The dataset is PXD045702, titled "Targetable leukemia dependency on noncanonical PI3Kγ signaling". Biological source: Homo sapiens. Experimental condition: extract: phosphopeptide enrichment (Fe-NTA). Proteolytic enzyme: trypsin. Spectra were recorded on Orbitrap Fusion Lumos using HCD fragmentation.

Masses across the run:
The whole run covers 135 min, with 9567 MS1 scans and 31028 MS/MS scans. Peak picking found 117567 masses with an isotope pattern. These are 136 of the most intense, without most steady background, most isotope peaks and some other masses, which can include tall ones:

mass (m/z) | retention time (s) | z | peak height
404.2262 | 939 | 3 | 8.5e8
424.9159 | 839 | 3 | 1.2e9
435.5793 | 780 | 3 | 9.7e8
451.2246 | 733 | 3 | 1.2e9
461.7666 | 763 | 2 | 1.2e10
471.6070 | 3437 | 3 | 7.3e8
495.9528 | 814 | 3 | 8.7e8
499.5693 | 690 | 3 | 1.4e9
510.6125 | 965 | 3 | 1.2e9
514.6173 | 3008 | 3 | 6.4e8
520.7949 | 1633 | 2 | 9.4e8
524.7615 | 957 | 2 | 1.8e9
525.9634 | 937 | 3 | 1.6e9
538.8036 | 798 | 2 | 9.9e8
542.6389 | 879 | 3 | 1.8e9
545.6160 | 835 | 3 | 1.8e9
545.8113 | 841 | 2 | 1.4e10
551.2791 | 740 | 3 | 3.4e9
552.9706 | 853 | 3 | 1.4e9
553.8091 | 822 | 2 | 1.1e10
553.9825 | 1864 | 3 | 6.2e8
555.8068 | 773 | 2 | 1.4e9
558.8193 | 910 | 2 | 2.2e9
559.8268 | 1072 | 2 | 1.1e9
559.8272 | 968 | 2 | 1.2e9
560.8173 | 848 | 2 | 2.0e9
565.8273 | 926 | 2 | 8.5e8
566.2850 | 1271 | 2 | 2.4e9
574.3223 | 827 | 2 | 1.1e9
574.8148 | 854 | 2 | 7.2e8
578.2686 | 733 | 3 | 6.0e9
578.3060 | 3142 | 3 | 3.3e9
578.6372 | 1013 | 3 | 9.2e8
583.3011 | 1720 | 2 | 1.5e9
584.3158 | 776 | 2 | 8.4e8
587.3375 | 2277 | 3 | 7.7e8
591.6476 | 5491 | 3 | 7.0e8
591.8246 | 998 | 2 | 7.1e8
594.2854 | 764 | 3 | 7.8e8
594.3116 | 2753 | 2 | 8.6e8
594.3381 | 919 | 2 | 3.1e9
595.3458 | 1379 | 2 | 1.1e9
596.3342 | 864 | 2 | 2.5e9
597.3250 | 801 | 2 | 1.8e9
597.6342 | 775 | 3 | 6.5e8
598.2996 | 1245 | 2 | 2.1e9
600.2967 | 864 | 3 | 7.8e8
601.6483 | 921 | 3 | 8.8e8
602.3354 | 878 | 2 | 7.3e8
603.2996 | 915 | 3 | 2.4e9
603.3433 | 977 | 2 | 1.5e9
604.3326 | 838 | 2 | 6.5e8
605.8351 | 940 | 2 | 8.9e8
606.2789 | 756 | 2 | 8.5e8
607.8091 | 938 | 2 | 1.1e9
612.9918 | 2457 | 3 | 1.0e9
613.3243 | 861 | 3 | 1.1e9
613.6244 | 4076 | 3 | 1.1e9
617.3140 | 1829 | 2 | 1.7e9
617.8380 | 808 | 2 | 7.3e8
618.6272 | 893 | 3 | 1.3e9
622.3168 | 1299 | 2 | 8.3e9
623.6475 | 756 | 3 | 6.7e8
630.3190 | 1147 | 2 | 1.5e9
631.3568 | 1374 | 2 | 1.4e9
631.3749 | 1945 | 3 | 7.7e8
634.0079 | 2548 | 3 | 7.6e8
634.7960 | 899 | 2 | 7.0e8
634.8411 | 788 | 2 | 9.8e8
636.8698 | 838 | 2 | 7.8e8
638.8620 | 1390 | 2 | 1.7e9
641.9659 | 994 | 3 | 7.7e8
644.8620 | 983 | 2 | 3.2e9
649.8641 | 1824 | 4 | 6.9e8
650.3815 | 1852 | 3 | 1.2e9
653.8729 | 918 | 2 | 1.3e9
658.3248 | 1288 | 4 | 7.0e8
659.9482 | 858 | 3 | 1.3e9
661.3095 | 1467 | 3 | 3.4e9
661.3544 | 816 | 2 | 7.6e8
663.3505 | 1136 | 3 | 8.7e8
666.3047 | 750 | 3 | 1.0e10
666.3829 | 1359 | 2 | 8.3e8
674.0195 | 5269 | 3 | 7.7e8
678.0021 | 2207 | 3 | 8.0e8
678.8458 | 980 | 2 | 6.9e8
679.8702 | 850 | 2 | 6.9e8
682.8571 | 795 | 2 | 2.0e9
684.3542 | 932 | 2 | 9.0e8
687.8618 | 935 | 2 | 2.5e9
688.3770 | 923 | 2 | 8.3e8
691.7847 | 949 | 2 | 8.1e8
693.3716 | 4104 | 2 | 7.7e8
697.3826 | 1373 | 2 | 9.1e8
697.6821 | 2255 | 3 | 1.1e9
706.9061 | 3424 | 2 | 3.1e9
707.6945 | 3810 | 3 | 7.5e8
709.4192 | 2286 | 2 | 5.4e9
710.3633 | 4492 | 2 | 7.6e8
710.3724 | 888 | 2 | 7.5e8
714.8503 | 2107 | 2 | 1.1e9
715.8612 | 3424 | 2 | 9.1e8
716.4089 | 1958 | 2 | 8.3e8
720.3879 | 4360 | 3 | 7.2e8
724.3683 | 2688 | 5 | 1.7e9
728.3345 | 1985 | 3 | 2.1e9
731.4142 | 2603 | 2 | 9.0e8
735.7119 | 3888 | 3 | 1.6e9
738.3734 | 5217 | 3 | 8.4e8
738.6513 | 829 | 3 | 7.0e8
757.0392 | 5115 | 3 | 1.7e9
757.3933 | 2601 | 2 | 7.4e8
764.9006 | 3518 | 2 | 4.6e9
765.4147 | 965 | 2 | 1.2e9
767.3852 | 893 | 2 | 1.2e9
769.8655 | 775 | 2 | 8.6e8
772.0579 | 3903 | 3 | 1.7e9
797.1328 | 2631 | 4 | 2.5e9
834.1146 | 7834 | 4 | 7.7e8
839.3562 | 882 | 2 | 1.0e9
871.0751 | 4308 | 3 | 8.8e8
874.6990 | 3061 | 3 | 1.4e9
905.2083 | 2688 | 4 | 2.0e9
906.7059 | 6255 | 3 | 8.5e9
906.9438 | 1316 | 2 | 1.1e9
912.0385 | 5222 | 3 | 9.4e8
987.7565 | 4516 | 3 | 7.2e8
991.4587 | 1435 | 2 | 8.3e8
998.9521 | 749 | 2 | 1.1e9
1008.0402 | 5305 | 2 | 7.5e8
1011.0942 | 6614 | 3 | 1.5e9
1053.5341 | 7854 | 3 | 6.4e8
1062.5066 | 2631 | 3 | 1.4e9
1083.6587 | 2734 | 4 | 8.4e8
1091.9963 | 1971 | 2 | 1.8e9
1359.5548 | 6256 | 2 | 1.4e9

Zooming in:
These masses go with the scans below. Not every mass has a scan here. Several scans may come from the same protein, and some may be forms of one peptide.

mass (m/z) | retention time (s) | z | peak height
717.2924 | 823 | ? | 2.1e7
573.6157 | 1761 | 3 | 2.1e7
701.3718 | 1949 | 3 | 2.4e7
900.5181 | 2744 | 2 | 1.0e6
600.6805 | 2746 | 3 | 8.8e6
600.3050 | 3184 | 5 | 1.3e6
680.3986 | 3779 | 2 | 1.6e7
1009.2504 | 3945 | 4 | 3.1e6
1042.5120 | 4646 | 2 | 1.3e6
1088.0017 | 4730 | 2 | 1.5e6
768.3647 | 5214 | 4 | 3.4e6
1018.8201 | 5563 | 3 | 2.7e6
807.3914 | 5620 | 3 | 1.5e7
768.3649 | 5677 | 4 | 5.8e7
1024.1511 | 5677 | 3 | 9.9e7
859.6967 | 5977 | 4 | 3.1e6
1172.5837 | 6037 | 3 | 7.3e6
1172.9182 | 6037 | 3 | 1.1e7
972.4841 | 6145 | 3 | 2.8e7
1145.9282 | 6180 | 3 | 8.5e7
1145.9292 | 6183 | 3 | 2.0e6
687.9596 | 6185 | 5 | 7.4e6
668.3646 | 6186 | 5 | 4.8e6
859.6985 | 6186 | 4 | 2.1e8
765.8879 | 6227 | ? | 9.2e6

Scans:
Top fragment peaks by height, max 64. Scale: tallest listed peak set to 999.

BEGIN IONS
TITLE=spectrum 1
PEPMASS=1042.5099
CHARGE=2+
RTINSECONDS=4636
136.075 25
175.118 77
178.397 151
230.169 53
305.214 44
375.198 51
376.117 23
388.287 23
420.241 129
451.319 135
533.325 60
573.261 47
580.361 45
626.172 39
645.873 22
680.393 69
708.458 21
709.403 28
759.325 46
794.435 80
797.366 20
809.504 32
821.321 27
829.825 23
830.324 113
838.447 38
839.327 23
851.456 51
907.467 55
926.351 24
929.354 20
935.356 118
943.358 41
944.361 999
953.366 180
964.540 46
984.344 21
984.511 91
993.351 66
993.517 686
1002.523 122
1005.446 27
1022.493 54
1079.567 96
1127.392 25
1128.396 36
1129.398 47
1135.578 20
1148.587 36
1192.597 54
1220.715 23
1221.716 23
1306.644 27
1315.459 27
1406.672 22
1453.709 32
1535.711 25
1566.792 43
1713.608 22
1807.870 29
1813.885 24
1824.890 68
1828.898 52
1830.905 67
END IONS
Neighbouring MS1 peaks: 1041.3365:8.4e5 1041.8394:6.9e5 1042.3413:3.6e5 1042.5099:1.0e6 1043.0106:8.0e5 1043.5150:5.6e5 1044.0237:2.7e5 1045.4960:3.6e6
Fragment matches: 305.214 tag ion | 420.241 b1 | 451.319 y1 | 533.325 b2 | 580.361 y2 | 680.393 b3 | 709.403 y3 | 794.435 b4 | 838.447 y4 | 851.456 b5 | 907.467 y5-H3PO4 | 964.540 b6 | 993.517 parent-H3PO4^2 | 1005.446 y5 | 1022.493 y6-H3PO4 | 1079.567 b7 | 1135.578 y7-H3PO4 | 1148.587 b8-H3PO4 | 1192.597 y8-H3PO4 | 1306.644 y9-H3PO4 | 1406.672 b10-H3PO4 | 1453.709 y10-H3PO4 | 1535.711 b11-H3PO4 | 1566.792 y11-H3PO4
Top candidate: [+304.2071]-DLFNGLDS[+79.9663]EEEK[+304.2071]
Confidence in the match: 0.99
From: LysM and putative peptidoglycan-binding domain-containing protein 1 (LYSMD1, Q96S90)

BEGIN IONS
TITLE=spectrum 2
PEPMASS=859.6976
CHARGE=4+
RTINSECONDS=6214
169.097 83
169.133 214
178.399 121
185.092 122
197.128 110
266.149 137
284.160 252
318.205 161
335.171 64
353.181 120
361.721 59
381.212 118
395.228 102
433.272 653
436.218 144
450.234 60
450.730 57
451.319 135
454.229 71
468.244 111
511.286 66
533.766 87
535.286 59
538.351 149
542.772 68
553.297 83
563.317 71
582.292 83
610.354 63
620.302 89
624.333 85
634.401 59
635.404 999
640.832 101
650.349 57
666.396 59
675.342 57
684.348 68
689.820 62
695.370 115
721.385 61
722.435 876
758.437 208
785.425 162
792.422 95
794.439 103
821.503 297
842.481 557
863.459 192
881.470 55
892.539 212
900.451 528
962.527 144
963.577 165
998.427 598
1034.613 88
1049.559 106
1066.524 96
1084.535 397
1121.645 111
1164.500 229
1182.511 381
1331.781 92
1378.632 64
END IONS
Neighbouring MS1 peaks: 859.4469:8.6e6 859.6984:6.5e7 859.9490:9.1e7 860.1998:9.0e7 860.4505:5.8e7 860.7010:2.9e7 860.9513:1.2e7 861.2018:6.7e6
Fragment matches: 169.097 int. PA | 169.133 int. PV-CO | 185.092 int. PS | 197.128 int. PV | 266.149 int. PAP | 284.160 int. SPV | 318.205 y3^2 | 353.181 int. PAPS | 361.721 y4^2 | 381.212 int. PSPV | 395.228 int. PSPL | 433.272 b1 | 450.234 int. PAPSP | 451.319 y1 | 468.244 int. PSPVS | 511.286 int. PLSAAA | 538.351 y2 | 553.297 int. PSPLSA | 563.317 int. PAPSPL | 635.404 y3 | 666.396 y11^2 | 722.435 y4 | 758.437 y13^2 | 785.425 b4-H3PO4 | 821.503 y5 | 842.481 y15^2 | 892.539 y6 | 900.451 b5-H3PO4 | 963.577 y7 | 998.427 b5 | 1034.613 y8 | 1084.535 b7-H3PO4 | 1121.645 y9 | 1164.500 b7-H2O | 1182.511 b7 | 1331.781 y11 | 1378.632 b9
Top candidate: [+304.2071]-QPS[+79.9663]WDPSPVSSTVPAPSPLSAAAVSPSK[+304.2071]
Confidence in the match: 0.99
From: Reticulon-4 (RTN4, Q9NQC3)

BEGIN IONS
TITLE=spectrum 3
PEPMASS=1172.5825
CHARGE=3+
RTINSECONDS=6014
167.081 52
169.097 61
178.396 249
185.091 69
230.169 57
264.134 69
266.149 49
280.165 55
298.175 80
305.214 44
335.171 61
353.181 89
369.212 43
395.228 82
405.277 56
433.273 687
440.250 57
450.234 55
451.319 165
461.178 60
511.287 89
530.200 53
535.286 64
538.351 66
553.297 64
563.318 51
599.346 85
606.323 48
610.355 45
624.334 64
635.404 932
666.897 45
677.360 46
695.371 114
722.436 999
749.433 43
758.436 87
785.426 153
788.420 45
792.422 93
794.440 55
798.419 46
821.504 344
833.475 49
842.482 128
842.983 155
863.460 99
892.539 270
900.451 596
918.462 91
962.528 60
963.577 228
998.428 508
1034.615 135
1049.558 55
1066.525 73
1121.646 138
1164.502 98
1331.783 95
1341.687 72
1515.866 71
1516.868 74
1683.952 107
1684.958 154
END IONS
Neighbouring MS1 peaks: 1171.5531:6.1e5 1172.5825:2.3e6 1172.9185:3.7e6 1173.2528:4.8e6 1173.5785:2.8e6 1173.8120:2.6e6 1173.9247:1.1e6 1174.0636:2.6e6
Relative to scan 2, the neutral mass is about 79.96 Da heavier. Shared peaks include scan 2's y5, y6, y7, y8, y9, y11, y13^2 and y15^2.
Fragment matches: 167.081 int. PS-H2O | 169.097 int. PA | 185.091 int. PS | 266.149 int. PAP | 280.165 int. TVP-H2O | 298.175 int. TVP | 305.214 tag ion | 353.181 int. PAPS | 369.212 int. TVPA | 395.228 int. PSPL | 405.277 a1 | 433.273 b1 | 440.250 int. PLSAA | 450.234 int. PAPSP | 451.319 y1 | 461.178 int. PS[+79.9663]PV | 511.287 int. PLSAAA | 538.351 y2 | 553.297 int. PSPLSA | 563.318 int. PAPSPL | 599.346 b3-H3PO4 | 635.404 y3 | 722.436 y4 | 749.433 y13-H2O^2 | 758.436 y13^2 | 785.426 b4-H3PO4 | 821.504 y5 | 833.475 y15-H2O^2 | 842.482 y15^2 | 842.983 y15^2 iso1 | 892.539 y6 | 900.451 b5-H3PO4 | 963.577 y7 | 998.428 b5 | 1034.615 y8 | 1121.646 y9 | 1164.502 b7-H3PO4 | 1331.783 y11 | 1515.866 y13 | 1516.868 y13 iso1 | 1683.952 y15 | 1684.958 y15 iso1
Top candidate: [+304.2071]-QPS[+79.9663]WDPS[+79.9663]PVSSTVPAPSPLSAAAVSPSK[+304.2071]
Confidence in the match: 0.80
Close rivals: [+304.2071]-QPS[+79.9663]WDPSPVS[+79.9663]STVPAPSPLSAAAVSPSK[+304.2071] (prob. 0.05); [+304.2071]-QPS[+79.9663]WDPSPVSS[+79.9663]TVPAPSPLSAAAVSPSK[+304.2071] (prob. 0.05)
Too few site-determining ions to place the modification firmly.
From: Reticulon-4 (RTN4, Q9NQC3)

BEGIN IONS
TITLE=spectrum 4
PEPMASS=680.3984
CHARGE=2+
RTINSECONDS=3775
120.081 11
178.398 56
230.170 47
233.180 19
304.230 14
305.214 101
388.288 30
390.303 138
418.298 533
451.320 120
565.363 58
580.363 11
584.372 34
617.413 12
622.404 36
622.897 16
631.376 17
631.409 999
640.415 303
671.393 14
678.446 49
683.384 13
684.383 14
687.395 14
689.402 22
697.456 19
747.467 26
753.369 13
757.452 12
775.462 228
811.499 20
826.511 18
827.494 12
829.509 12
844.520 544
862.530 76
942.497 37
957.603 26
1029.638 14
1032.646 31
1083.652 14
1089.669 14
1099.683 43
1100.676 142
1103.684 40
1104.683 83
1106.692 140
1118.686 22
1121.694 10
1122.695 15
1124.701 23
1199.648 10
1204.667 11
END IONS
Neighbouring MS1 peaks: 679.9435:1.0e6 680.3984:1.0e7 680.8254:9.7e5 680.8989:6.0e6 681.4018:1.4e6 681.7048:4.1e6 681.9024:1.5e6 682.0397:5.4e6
Fragment matches: 305.214 tag ion | 390.303 a1 | 418.298 b1 | 451.320 y1 | 631.409 parent-H3PO4^2 | 671.393 parent-H2O^2 | 747.467 y5-H3PO4 | 811.499 b6-H3PO4 | 844.520 y6-H3PO4 | 942.497 y6
Top candidate: [+304.2071]-LPAS[+79.9663]GVK[+304.2071]
Confidence in the match: 0.25
From: Endosome/lysosome-associated apoptosis and autophagy regulator 1 (ELAPOR1, Q6UXG2), if the peptide is right

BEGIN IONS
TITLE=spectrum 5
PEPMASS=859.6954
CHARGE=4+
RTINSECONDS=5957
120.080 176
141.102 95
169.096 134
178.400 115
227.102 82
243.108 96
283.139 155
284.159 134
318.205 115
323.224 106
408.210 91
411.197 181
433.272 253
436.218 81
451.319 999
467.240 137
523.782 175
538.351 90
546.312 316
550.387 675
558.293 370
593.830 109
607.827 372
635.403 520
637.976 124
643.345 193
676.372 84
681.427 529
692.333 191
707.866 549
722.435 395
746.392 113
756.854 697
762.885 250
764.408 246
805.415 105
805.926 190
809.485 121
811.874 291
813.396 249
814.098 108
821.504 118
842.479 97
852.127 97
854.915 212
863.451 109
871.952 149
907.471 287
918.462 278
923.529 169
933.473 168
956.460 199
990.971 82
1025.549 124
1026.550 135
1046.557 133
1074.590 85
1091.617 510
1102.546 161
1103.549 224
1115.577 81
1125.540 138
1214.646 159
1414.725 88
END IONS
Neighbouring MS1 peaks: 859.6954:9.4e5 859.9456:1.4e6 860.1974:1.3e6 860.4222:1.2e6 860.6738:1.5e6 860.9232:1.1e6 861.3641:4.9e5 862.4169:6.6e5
Fragment matches: 284.159 int. SPV | 318.205 y3^2 | 433.272 b1 | 451.319 y1 | 538.351 y2 | 635.403 y3 | 722.435 y4 | 821.504 y5 | 842.479 y15^2 | 918.462 b5 | 1102.546 b7
Top candidate: [+304.2071]-QPSWDPSPVSS[+79.9663]TVPAPSPLSAAAVSPSK[+304.2071]
Confidence in the match: 0.25
Close rivals: [+304.2071]-QPSWDPSPVS[+79.9663]STVPAPSPLSAAAVSPSK[+304.2071] (prob. 0.25); [+304.2071]-QPSWDPSPVSSTVPAPS[+79.9663]PLSAAAVSPSK[+304.2071] (prob. 0.15); [+304.2071]-QPSWDPSPVSST[+79.9663]VPAPSPLSAAAVSPSK[+304.2071] (prob. 0.10)
Too few site-determining ions to place the modification firmly.
From: Reticulon-4 (RTN4, Q9NQC3), if the peptide is right

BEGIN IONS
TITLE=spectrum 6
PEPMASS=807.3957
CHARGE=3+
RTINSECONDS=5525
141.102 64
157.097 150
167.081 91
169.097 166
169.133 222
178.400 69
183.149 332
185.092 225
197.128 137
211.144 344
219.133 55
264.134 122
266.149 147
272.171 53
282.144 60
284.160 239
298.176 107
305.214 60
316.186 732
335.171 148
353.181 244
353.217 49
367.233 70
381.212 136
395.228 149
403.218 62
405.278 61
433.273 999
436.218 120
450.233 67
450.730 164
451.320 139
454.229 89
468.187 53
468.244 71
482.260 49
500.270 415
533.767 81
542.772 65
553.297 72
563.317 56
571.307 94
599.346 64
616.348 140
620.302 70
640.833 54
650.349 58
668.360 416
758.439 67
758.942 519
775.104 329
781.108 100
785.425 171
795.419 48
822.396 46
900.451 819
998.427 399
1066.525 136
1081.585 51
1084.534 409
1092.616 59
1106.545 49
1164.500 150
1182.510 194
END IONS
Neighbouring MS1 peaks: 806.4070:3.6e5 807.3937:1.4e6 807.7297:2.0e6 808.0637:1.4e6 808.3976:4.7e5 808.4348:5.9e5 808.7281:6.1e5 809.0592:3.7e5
Compared with scan 2, the neutral mass is about 1015.60 Da lighter. The peaks in common include that scan's b1, b5 and b7. Shifted by that mass: scan 2's y11 to 316.186 (y3 here).
Fragment matches: 141.102 int. PA-CO | 157.097 int. PS-CO | 167.081 int. PS-H2O | 169.097 int. PA | 169.133 int. PV-CO | 183.149 int. PL-CO | 185.092 int. PS | 197.128 int. PV | 211.144 int. PL | 219.133 y2 | 264.134 int. PSP-H2O | 266.149 int. PAP | 282.144 int. PSP | 284.160 int. SPV | 298.176 y3-H2O | 305.214 tag ion | 316.186 y3 | 353.181 int. PAPS | 381.212 int. PSPV | 395.228 int. PSPL | 403.218 y4 | 405.278 a1 | 433.273 b1 | 450.233 int. PAPSP | 468.244 int. PSPVS | 482.260 y5-H2O | 500.270 y5 | 553.297 y6-H2O | 563.317 int. PAPSPL | 571.307 y6 | 599.346 b3-H3PO4 | 650.349 y7-H2O | 668.360 y7 | 785.425 b4-H3PO4 | 900.451 b5-H3PO4 | 998.427 b5 | 1084.534 b7-H3PO4 | 1164.500 b7-H2O | 1182.510 b7
Top candidate: [+304.2071]-QPS[+79.9663]WDPSPVSSTVPAPSPLS
Confidence in the match: 0.99
From: Reticulon-4 (RTN4, Q9NQC3)

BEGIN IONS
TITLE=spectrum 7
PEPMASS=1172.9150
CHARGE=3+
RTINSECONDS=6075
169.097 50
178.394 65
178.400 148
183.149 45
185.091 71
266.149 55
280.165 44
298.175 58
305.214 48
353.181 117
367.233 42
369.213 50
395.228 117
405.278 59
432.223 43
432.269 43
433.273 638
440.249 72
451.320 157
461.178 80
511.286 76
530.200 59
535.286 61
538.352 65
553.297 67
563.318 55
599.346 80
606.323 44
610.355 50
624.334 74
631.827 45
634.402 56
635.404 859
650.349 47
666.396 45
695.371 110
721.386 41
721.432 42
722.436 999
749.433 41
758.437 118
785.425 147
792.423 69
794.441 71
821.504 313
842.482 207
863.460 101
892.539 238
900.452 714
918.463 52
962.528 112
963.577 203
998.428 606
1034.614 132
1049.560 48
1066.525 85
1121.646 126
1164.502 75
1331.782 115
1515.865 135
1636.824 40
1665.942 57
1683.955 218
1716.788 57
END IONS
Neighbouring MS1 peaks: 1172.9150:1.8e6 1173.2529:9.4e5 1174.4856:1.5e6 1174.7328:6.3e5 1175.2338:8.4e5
Fragment matches: 169.097 int. PA | 185.091 int. PS | 266.149 int. PAP | 280.165 int. TVP-H2O | 298.175 int. TVP | 305.214 tag ion | 353.181 int. PAPS | 369.213 int. TVPA | 395.228 int. PSPL | 405.278 a1 | 433.273 b1 | 440.249 int. PLSAA | 451.320 y1 | 461.178 int. PS[+79.9663]PV | 511.286 int. PLSAAA | 538.352 y2 | 553.297 int. PSPLSA | 563.318 int. PAPSPL | 599.346 b3-H3PO4 | 635.404 y3 | 666.396 y11^2 | 722.436 y4 | 749.433 y13-H2O^2 | 758.437 y13^2 | 785.425 b4-H3PO4 | 821.504 y5 | 842.482 y15^2 | 892.539 y6 | 900.452 b5-H3PO4 | 963.577 y7 | 998.428 b5 | 1034.614 y8 | 1121.646 y9 | 1164.502 b7-H3PO4 | 1331.782 y11 | 1515.865 y13 | 1665.942 y15-H2O | 1683.955 y15
Top candidate: [+304.2071]-QPS[+79.9663]WDPS[+79.9663]PVSSTVPAPSPLSAAAVSPSK[+304.2071] isolated at M+1
Confidence in the match: 0.85
Close rivals: [+304.2071]-QPS[+79.9663]WDPSPVS[+79.9663]STVPAPSPLSAAAVSPSK[+304.2071] isolated at M+1 (prob. 0.05); [+304.2071]-QPS[+79.9663]WDPSPVSS[+79.9663]TVPAPSPLSAAAVSPSK[+304.2071] isolated at M+1 (prob. 0.05)
Too few site-determining ions to place the modification firmly.
From: Reticulon-4 (RTN4, Q9NQC3)

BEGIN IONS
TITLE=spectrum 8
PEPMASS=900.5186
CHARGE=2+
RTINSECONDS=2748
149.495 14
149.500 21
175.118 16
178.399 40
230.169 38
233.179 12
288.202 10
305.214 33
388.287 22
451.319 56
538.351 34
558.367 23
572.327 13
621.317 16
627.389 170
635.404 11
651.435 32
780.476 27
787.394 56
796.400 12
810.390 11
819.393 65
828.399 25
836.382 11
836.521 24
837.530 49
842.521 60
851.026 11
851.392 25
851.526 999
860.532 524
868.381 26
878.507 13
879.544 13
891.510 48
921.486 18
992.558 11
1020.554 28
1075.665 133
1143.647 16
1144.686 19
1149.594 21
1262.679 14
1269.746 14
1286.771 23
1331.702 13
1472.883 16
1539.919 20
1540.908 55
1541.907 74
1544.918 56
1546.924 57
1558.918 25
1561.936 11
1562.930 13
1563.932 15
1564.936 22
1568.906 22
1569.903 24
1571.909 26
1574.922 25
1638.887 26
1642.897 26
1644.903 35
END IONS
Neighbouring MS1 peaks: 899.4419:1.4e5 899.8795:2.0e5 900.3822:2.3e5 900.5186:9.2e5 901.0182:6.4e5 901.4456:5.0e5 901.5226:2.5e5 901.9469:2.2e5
Fragment matches: 305.214 tag ion | 451.319 y1 | 538.351 y2 | 558.367 b2 | 627.389 b3-H3PO4 | 651.435 y3 | 780.476 y4 | 851.526 parent-H3PO4^2 | 879.544 y5 | 891.510 parent-H2O^2 | 921.486 b5 | 992.558 a6 | 1020.554 b6 | 1075.665 y7 | 1144.686 y8-H3PO4 | 1149.594 b7 | 1262.679 b8 | 1331.702 b9-H2O
Top candidate: [+304.2071]-PRS[+79.9663]PVVELSK[+304.2071]
Confidence in the match: 0.99
From: Beta-adrenergic receptor kinase 1 (GRK2, P25098)

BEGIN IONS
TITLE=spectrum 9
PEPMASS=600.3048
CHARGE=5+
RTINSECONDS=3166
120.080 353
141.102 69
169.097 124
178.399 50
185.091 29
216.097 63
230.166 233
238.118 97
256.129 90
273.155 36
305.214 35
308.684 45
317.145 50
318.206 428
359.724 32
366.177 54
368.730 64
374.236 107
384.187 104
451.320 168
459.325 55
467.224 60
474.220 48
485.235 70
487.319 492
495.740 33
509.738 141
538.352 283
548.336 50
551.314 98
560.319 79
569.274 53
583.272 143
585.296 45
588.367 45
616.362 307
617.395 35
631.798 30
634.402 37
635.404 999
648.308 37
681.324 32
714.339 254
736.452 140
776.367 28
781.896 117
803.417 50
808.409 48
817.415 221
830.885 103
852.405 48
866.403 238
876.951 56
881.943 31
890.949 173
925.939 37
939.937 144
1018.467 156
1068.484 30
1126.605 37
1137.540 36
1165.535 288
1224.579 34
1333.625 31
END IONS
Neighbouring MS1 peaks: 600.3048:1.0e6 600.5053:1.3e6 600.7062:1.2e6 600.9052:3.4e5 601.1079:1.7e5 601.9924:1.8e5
Fragment matches: 120.080 imm(F) | 141.102 int. PA-CO | 169.097 int. PA | 185.091 int. PS | 216.097 int. SQ | 238.118 int. PAS-H2O | 256.129 int. PAS | 305.214 tag ion | 317.145 int. SQT | 318.206 y3^2 | 359.724 y4-H2O^2 | 368.730 y4^2 | 384.187 int. PASQ | 451.320 y1 | 485.235 int. PASQT | 487.319 b2-H3PO4 | 538.352 y2 | 551.314 y8-H2O^2 | 560.319 y8^2 | 585.296 b2 | 616.362 b3-H3PO4 | 617.395 y3-H2O | 635.404 y3 | 648.308 int. PAENVH | 681.324 b9^2 | 714.339 b3 | 736.452 y4 | 781.896 b14-H3PO4^2 | 817.415 b15-H3PO4^2 | 830.885 b14^2 | 866.403 b15^2 | 890.949 b16-H3PO4^2 | 939.937 b16^2 | 1126.605 b8-H3PO4 | 1224.579 b8
Top candidate: [+304.2071]-S[+79.9663]LEPAENVHGAGGGAFPASQTPSK[+304.2071]
Confidence in the match: 0.90
From: Proto-oncogene tyrosine-protein kinase Src (SRC, P12931)

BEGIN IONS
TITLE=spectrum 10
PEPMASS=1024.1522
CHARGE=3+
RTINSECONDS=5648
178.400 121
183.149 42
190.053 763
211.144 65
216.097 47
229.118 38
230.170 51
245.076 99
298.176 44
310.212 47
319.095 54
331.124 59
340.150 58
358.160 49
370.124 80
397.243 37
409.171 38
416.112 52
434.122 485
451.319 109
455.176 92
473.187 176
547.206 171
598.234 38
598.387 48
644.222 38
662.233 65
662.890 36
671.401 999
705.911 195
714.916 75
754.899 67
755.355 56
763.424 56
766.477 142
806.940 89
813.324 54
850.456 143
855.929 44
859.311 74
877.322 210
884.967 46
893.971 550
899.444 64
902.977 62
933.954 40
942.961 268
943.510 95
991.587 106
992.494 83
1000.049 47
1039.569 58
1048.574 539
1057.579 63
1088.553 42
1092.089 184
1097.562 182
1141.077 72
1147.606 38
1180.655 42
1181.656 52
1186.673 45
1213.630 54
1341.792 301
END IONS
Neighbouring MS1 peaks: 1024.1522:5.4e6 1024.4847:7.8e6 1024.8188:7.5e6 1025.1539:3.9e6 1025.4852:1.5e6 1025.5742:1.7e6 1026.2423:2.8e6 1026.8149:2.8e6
Fragment matches: 183.149 int. PL-CO | 190.053 b1 | 211.144 int. PL | 216.097 int. QS | 229.118 int. DL | 245.076 int. ED | 298.176 int. SPL | 310.212 int. PLV | 319.095 b2 | 331.124 int. DQS | 340.150 int. EDL-H2O | 358.160 int. EDL | 370.124 b3-CH4SO | 397.243 int. SPLV | 416.112 b3-H2O | 434.122 b3 | 451.319 y1 | 473.187 int. EDLD | 547.206 b4 | 598.234 b5-CH4SO | 598.387 y2 | 644.222 b5-H2O | 662.233 b5 | 662.890 y9-NH3^2 | 671.401 y9^2 | 705.911 y10-H3PO4^2 | 754.899 y10^2 | 763.424 y11-H3PO4^2 | 766.477 y4 | 806.940 y12-H3PO4^2 | 813.324 b7-CH4SO | 850.456 y13-H3PO4^2 | 855.929 y12^2 | 859.311 b7-H2O | 877.322 b7 | 893.971 y14-H3PO4^2 | 899.444 y13^2 | 933.954 y14-H2O^2 | 942.961 y14^2 | 943.510 y15-H3PO4^2 | 991.587 y6 | 992.494 y15^2 | 1000.049 y16-H3PO4^2 | 1048.574 y17-H3PO4^2 | 1088.553 y17-H2O^2 | 1092.089 y18-H3PO4^2 | 1097.562 y17^2 | 1141.077 y18^2 | 1213.630 y20-H3PO4^2 | 1341.792 y9
Top candidate: [+42.0106]-M[+15.9949]EDLDQSPLVSSSDS[+79.9663]PPRPQPAFK[+304.2071]
Confidence in the match: 0.99
From: Reticulon-4 (RTN4, Q9NQC3)

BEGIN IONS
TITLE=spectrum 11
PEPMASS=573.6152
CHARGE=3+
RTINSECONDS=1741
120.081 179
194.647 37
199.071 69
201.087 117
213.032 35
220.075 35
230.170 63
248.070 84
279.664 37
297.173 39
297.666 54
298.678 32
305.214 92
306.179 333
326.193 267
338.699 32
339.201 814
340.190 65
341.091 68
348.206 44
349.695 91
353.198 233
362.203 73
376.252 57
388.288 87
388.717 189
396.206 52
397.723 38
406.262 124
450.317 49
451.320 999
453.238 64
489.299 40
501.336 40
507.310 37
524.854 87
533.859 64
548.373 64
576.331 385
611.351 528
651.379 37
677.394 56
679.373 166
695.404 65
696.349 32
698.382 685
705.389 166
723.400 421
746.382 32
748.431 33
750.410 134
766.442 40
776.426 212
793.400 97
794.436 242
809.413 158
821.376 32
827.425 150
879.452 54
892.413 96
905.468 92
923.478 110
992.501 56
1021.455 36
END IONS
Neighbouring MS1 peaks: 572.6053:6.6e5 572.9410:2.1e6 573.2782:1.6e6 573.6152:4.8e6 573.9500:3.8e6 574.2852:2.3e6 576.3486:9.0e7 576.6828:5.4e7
Fragment matches: 120.081 imm(F) | 201.087 int. AE | 220.075 int. SC[+57.0215]-CO | 248.070 int. SC[+57.0215] | 297.666 y2-NH3^2 | 305.214 tag ion | 306.179 y2^2 | 349.695 y3^2 | 406.262 b1 | 451.320 y1 | 489.299 b2-H2O | 507.310 b2 | 576.331 b3-H3PO4 | 611.351 y2 | 698.382 y3 | 723.400 b4-H3PO4 | 794.436 b5-H3PO4 | 809.413 y4-H2O | 821.376 b4 | 827.425 y4 | 892.413 b5 | 923.478 b6-H3PO4 | 1021.455 b6
Top candidate: [+304.2071]-TTS[+79.9663]FAESC[+57.0215]K[+304.2071]
Confidence in the match: 0.95
From: Glycogen synthase kinase-3 beta (GSK3B, P49841)

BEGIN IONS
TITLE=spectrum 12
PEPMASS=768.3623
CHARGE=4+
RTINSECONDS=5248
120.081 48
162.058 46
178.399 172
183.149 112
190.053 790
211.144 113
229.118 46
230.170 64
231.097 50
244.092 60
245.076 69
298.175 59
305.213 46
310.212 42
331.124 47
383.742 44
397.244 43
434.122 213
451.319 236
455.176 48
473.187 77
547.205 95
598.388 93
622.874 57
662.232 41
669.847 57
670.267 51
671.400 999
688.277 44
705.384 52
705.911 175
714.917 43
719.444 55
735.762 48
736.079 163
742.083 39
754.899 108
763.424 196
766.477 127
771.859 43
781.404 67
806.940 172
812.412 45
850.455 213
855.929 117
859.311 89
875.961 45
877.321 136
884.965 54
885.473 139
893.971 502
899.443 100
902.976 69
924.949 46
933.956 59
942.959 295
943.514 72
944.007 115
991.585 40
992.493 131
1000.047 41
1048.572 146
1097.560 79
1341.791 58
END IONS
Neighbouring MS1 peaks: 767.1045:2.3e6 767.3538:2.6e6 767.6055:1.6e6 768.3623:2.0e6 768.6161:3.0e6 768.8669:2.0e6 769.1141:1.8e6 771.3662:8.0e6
The same neutral mass as scan 10, in a different charge state, but 7 min earlier. The peaks in common include scan 10's y9, y9^2, y10^2, y12^2, y13^2, y14^2, y15^2 and y17^2.
Fragment matches: 120.081 imm(F) | 162.058 a1 | 183.149 int. PL-CO | 190.053 b1 | 211.144 int. PL | 229.118 int. DL | 244.092 int. DQ | 245.076 int. ED | 298.175 int. SPL | 305.213 tag ion | 310.212 int. PLV | 331.124 int. DQS | 383.742 y4^2 | 397.244 int. SPLV | 434.122 b3 | 451.319 y1 | 473.187 int. EDLD | 547.205 b4 | 598.388 y2 | 622.874 y8^2 | 662.232 b5 | 671.400 y9^2 | 705.911 y10-H3PO4^2 | 754.899 y10^2 | 763.424 y11-H3PO4^2 | 766.477 y4 | 806.940 y12-H3PO4^2 | 812.412 y11^2 | 850.455 y13-H3PO4^2 | 855.929 y12^2 | 859.311 b7-H2O | 877.321 b7 | 893.971 y14-H3PO4^2 | 899.443 y13^2 | 933.956 y14-H2O^2 | 942.959 y14^2 | 943.514 y15-H3PO4^2 | 944.007 y15-H3PO4^2 iso1 | 991.585 y6 | 992.493 y15^2 | 1000.047 y16-H3PO4^2 | 1048.572 y17-H3PO4^2 | 1097.560 y17^2 | 1341.791 y9
Top candidate: [+42.0106]-M[+15.9949]EDLDQSPLVSSSDS[+79.9663]PPRPQPAFK[+304.2071]
Confidence in the match: 0.99
From: Reticulon-4 (RTN4, Q9NQC3)

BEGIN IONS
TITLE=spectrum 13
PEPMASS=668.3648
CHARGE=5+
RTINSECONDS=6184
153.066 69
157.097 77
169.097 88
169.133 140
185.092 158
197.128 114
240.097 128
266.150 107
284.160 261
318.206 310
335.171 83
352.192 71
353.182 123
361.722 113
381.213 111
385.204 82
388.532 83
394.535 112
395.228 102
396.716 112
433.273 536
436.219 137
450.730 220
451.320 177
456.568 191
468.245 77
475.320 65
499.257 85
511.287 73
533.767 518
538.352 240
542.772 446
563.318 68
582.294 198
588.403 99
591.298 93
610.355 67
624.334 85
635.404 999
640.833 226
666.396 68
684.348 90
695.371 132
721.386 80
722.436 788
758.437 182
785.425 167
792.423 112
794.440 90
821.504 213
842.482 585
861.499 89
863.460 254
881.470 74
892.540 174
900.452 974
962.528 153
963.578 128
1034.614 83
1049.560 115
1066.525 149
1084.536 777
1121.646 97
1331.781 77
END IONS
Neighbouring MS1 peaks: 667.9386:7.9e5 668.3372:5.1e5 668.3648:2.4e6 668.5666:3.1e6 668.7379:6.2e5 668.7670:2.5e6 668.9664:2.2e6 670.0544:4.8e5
Against scan 2, the neutral mass is about 97.97 Da lighter. Shared peaks include scan 2's y6, y7, y8, y9, y11, y11^2, y13^2 and y15^2. Shifted by that mass: scan 2's b5 to 900.452, b7 to 1084.536.
Fragment matches: 157.097 int. PS-CO | 169.097 int. PA | 169.133 int. PV-CO | 185.092 int. PS | 197.128 int. PV | 266.150 int. PAP | 284.160 int. SPV | 318.206 y3^2 | 353.182 int. PAPS | 361.722 y4^2 | 381.213 int. PSPV | 395.228 int. PSPL | 433.273 b1 | 451.320 y1 | 468.245 int. PSPVS | 511.287 int. PLSAAA | 538.352 y2 | 563.318 int. PAPSPL | 635.404 y3 | 666.396 y11^2 | 722.436 y4 | 758.437 y13^2 | 785.425 b4 | 821.504 y5 | 842.482 y15^2 | 892.540 y6 | 900.452 b5 | 963.578 y7 | 1034.614 y8 | 1066.525 b7-H2O | 1084.536 b7 | 1121.646 y9 | 1331.781 y11
Top candidate: [+304.2071]-QPS[-18.0106]WDPSPVSSTVPAPSPLSAAAVSPSK[+304.2071]
Confidence in the match: 0.85
From: Reticulon-4 (RTN4, Q9NQC3)

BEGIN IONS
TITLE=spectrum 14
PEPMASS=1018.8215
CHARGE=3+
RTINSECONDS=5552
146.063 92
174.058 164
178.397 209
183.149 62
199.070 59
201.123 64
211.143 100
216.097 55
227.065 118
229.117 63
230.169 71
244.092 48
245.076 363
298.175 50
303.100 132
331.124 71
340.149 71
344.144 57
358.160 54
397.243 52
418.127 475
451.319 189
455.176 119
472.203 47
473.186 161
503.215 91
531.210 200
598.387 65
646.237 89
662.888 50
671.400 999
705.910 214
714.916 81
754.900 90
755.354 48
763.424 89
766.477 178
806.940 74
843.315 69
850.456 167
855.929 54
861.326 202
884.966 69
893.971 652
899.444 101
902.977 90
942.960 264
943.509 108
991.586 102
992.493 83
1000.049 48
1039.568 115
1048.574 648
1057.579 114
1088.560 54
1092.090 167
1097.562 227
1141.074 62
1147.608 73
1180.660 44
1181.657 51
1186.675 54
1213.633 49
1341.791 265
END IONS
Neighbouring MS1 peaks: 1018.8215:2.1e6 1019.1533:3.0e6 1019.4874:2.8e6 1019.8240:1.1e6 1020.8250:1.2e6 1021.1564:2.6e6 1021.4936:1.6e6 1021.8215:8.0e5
Against scan 12, the neutral mass is about 15.98 Da lighter. Recurring here: scan 12's y9, y9^2, y10^2, y12^2, y13^2, y14^2, y15^2 and y17^2. Shifted by that mass: that scan's b7 to 861.326.
Fragment matches: 146.063 a1 | 174.058 b1 | 183.149 int. PL-CO | 201.123 int. DL-CO | 211.143 int. PL | 216.097 int. QS | 227.065 int. ED-H2O | 229.117 int. DL | 244.092 int. DQ | 245.076 int. ED | 298.175 int. SPL | 303.100 b2 | 331.124 int. DQS | 340.149 int. EDL-H2O | 344.144 int. DLD | 358.160 int. EDL | 397.243 int. SPLV | 418.127 b3 | 451.319 y1 | 472.203 int. DLDQ | 473.186 int. EDLD | 503.215 a4 | 531.210 b4 | 598.387 y2 | 646.237 b5 | 662.888 y9-NH3^2 | 671.400 y9^2 | 705.910 y10-H3PO4^2 | 754.900 y10^2 | 763.424 y11-H3PO4^2 | 766.477 y4 | 806.940 y12-H3PO4^2 | 843.315 b7-H2O | 850.456 y13-H3PO4^2 | 855.929 y12^2 | 861.326 b7 | 893.971 y14-H3PO4^2 | 899.444 y13^2 | 942.960 y14^2 | 943.509 y15-H3PO4^2 | 991.586 y6 | 992.493 y15^2 | 1000.049 y16-H3PO4^2 | 1048.574 y17-H3PO4^2 | 1088.560 y17-H2O^2 | 1092.090 y18-H3PO4^2 | 1097.562 y17^2 | 1141.074 y18^2 | 1213.633 y20-H3PO4^2 | 1341.791 y9
Top candidate: [+42.0106]-MEDLDQSPLVSSSDS[+79.9663]PPRPQPAFK[+304.2071]
Confidence in the match: 0.99
From: Reticulon-4 (RTN4, Q9NQC3)

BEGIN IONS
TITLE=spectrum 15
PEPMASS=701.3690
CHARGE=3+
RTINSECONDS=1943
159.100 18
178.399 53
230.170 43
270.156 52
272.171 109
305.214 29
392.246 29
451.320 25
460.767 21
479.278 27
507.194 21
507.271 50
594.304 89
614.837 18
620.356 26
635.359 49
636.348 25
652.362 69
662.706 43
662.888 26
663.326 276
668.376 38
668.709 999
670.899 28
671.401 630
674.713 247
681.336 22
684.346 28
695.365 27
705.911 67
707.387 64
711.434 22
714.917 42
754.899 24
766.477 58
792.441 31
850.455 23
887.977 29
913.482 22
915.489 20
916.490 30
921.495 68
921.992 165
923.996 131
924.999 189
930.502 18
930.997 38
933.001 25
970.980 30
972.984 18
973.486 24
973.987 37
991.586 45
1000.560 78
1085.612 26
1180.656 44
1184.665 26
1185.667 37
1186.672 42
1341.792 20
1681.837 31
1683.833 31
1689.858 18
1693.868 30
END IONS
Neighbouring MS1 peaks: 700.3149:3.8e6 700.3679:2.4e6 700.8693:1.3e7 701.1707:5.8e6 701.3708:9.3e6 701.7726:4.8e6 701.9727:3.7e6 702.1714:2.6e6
Relative to scan 14, the neutral mass is about 952.36 Da lighter. Shared peaks include scan 14's y1, y4, y6, y9, y9^2 and y10^2.
Fragment matches: 305.214 tag ion | 392.246 b1 | 451.320 y1 | 479.278 b2 | 507.271 b7-H3PO4^2 | 594.304 b3 | 662.888 y9-NH3^2 | 663.326 b4-H3PO4 | 668.709 parent-H3PO4^3 | 671.401 y9^2 | 695.365 parent-H2O^3 | 705.911 y10-H3PO4^2 | 754.899 y10^2 | 766.477 y4 | 991.586 y6 | 1341.792 y9
Top candidate: [+304.2071]-SSDS[+79.9663]PPRPQPAFK[+304.2071]
Confidence in the match: 0.99
From: Reticulon-4 (RTN4, Q9NQC3)

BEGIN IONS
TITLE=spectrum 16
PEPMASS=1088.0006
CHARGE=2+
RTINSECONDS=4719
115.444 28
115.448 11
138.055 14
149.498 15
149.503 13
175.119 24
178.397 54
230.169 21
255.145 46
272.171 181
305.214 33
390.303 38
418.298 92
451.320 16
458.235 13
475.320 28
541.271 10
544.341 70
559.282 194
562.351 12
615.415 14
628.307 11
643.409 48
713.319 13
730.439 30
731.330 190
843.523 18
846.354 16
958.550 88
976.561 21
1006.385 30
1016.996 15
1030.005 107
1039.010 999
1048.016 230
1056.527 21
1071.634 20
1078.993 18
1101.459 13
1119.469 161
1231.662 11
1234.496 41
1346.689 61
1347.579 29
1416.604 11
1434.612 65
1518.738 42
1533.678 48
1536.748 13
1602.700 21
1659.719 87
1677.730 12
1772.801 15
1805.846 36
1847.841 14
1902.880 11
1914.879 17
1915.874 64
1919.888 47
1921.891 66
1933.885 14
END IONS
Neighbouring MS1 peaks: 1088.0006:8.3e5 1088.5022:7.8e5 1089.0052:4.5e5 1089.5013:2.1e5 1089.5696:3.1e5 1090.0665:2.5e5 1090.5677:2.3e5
Fragment matches: 175.119 y1 | 255.145 y2-NH3 | 272.171 y2 | 305.214 tag ion | 390.303 a1 | 418.298 b1 | 458.235 y4 | 475.320 b2 | 541.271 y5-H2O | 544.341 b3-H3PO4 | 559.282 y5 | 643.409 b4-H3PO4 | 713.319 y7-H2O | 730.439 b5-H3PO4 | 731.330 y7 | 843.523 b6-H3PO4 | 846.354 y8 | 958.550 b7-H3PO4 | 1006.385 y9 | 1039.010 parent-H3PO4^2 | 1056.527 b7 | 1071.634 b8-H3PO4 | 1078.993 parent-H2O^2 | 1101.459 y10-H2O | 1119.469 y10 | 1231.662 b9-H3PO4 | 1234.496 y11 | 1346.689 b10-H3PO4 | 1347.579 y12 | 1416.604 y13-H2O | 1434.612 y13 | 1518.738 b12-H3PO4 | 1533.678 y14 | 1602.700 y15-H3PO4 | 1659.719 y16-H3PO4 | 1805.846 b15-H3PO4
Top candidate: [+304.2071]-LGS[+79.9663]VSLDLC[+57.0215]DGDTGEPR
Confidence in the match: 0.99
From: eEF1A lysine and N-terminal methyltransferase (METTL13, Q8N6R0)

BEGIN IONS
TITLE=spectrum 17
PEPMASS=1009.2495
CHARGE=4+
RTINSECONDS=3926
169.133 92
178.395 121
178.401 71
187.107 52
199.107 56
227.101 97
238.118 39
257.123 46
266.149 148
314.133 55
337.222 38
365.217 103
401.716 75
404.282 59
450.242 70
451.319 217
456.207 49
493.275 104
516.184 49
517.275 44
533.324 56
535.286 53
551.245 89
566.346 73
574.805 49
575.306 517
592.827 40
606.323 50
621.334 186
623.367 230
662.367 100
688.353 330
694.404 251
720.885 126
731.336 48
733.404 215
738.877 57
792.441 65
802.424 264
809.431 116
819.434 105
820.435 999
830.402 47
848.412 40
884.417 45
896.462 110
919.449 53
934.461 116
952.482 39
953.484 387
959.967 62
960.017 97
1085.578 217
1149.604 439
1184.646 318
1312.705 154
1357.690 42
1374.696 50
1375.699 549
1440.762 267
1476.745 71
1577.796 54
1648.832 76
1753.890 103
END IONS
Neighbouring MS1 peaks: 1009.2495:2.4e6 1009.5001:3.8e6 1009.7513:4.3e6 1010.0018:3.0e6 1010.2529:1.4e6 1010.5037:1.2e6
Fragment matches: 199.107 int. PT | 227.101 int. PE | 257.123 int. QQ | 266.149 int. PPA | 314.133 int. PTD | 365.217 int. PPAV | 404.282 b1 | 451.319 y1 | 456.207 int. PVGSD | 493.275 int. PPAVQ | 533.324 b2 | 566.346 y2 | 575.306 y9^2 | 621.334 int. PPAVQQ | 623.367 y3 | 662.367 b3 | 688.353 y11^2 | 694.404 y4 | 733.404 b4 | 738.877 y12^2 | 792.441 a5 | 802.424 b5-H2O | 809.431 y5 | 820.435 b5 | 896.462 y6 | 953.484 y7 | 1085.578 b8 | 1149.604 y9 | 1184.646 b9 | 1312.705 b10 | 1357.690 y11-H2O | 1375.699 y11 | 1440.762 b11 | 1476.745 y12 | 1577.796 y13 | 1648.832 y14 | 1753.890 b14
Top candidate: [+304.2071]-VEEASPPAVQQPTDPAS[+79.9663]PTVATTPEPVGSDAGDK[+304.2071]
Confidence in the match: 0.90
Close rivals: [+304.2071]-VEEASPPAVQQPTDPASPT[+79.9663]VATTPEPVGSDAGDK[+304.2071] (prob. 0.05)
Too few site-determining ions to place the modification firmly.
From: DNA (cytosine-5)-methyltransferase 3A (DNMT3A, Q9Y6K1)

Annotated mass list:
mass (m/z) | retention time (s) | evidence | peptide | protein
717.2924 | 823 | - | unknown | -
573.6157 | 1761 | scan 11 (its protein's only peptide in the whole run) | [+304.2071]-TTS[+79.9663]FAESC[+57.0215]K[+304.2071] | GSK3B (rests on one peptide)
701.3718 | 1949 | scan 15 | [+304.2071]-SSDS[+79.9663]PPRPQPAFK[+304.2071] | RTN4
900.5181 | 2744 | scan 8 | [+304.2071]-PRS[+79.9663]PVVELSK[+304.2071] | GRK2
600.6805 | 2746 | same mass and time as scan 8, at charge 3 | [+304.2071]-PRS[+79.9663]PVVELSK[+304.2071] | GRK2
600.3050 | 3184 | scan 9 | [+304.2071]-S[+79.9663]LEPAENVHGAGGGAFPASQTPSK[+304.2071] | SRC
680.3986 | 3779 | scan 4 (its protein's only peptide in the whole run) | [+304.2071]-LPAS[+79.9663]GVK[+304.2071] (only a guess) | ELAPOR1, if the peptide is right (rests on one peptide)
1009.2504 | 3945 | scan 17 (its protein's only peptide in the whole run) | [+304.2071]-VEEASPPAVQQPTDPAS[+79.9663]PTVATTPEPVGSDAGDK[+304.2071] (site uncertain) | DNMT3A (rests on one peptide)
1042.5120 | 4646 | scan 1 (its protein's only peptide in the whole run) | [+304.2071]-DLFNGLDS[+79.9663]EEEK[+304.2071] | LYSMD1 (rests on one peptide)
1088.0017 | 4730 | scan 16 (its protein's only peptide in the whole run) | [+304.2071]-LGS[+79.9663]VSLDLC[+57.0215]DGDTGEPR | METTL13 (rests on one peptide)
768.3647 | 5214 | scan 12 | [+42.0106]-M[+15.9949]EDLDQSPLVSSSDS[+79.9663]PPRPQPAFK[+304.2071] | RTN4
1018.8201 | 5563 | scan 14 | [+42.0106]-MEDLDQSPLVSSSDS[+79.9663]PPRPQPAFK[+304.2071] | RTN4
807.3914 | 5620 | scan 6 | [+304.2071]-QPS[+79.9663]WDPSPVSSTVPAPSPLS | RTN4
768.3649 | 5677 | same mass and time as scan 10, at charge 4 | [+42.0106]-M[+15.9949]EDLDQSPLVSSSDS[+79.9663]PPRPQPAFK[+304.2071] | RTN4
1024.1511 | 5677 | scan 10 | [+42.0106]-M[+15.9949]EDLDQSPLVSSSDS[+79.9663]PPRPQPAFK[+304.2071] | RTN4
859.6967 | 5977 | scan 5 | [+304.2071]-QPSWDPSPVSS[+79.9663]TVPAPSPLSAAAVSPSK[+304.2071] (only a guess) | RTN4, if the peptide is right
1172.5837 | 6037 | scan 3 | [+304.2071]-QPS[+79.9663]WDPS[+79.9663]PVSSTVPAPSPLSAAAVSPSK[+304.2071] (site uncertain) | RTN4
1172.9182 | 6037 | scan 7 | [+304.2071]-QPS[+79.9663]WDPS[+79.9663]PVSSTVPAPSPLSAAAVSPSK[+304.2071] isolated at M+1 (site uncertain) | RTN4
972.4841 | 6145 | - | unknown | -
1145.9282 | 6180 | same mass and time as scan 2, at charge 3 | [+304.2071]-QPS[+79.9663]WDPSPVSSTVPAPSPLSAAAVSPSK[+304.2071] | RTN4
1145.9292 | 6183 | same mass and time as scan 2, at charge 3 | [+304.2071]-QPS[+79.9663]WDPSPVSSTVPAPSPLSAAAVSPSK[+304.2071] | RTN4
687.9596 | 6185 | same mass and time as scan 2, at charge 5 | [+304.2071]-QPS[+79.9663]WDPSPVSSTVPAPSPLSAAAVSPSK[+304.2071] | RTN4
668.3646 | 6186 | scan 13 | [+304.2071]-QPS[-18.0106]WDPSPVSSTVPAPSPLSAAAVSPSK[+304.2071] | RTN4
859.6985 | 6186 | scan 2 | [+304.2071]-QPS[+79.9663]WDPSPVSSTVPAPSPLSAAAVSPSK[+304.2071] | RTN4
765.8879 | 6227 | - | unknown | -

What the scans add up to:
- Scans 2, 3, 6, 7, 10, 12, 13, 14 and 15: 4 peptides of Reticulon-4 (RTN4, Q9NQC3). These scans cover residues 1-24 and 105-132 of its 1192 residues. Scan 5 may belong here too.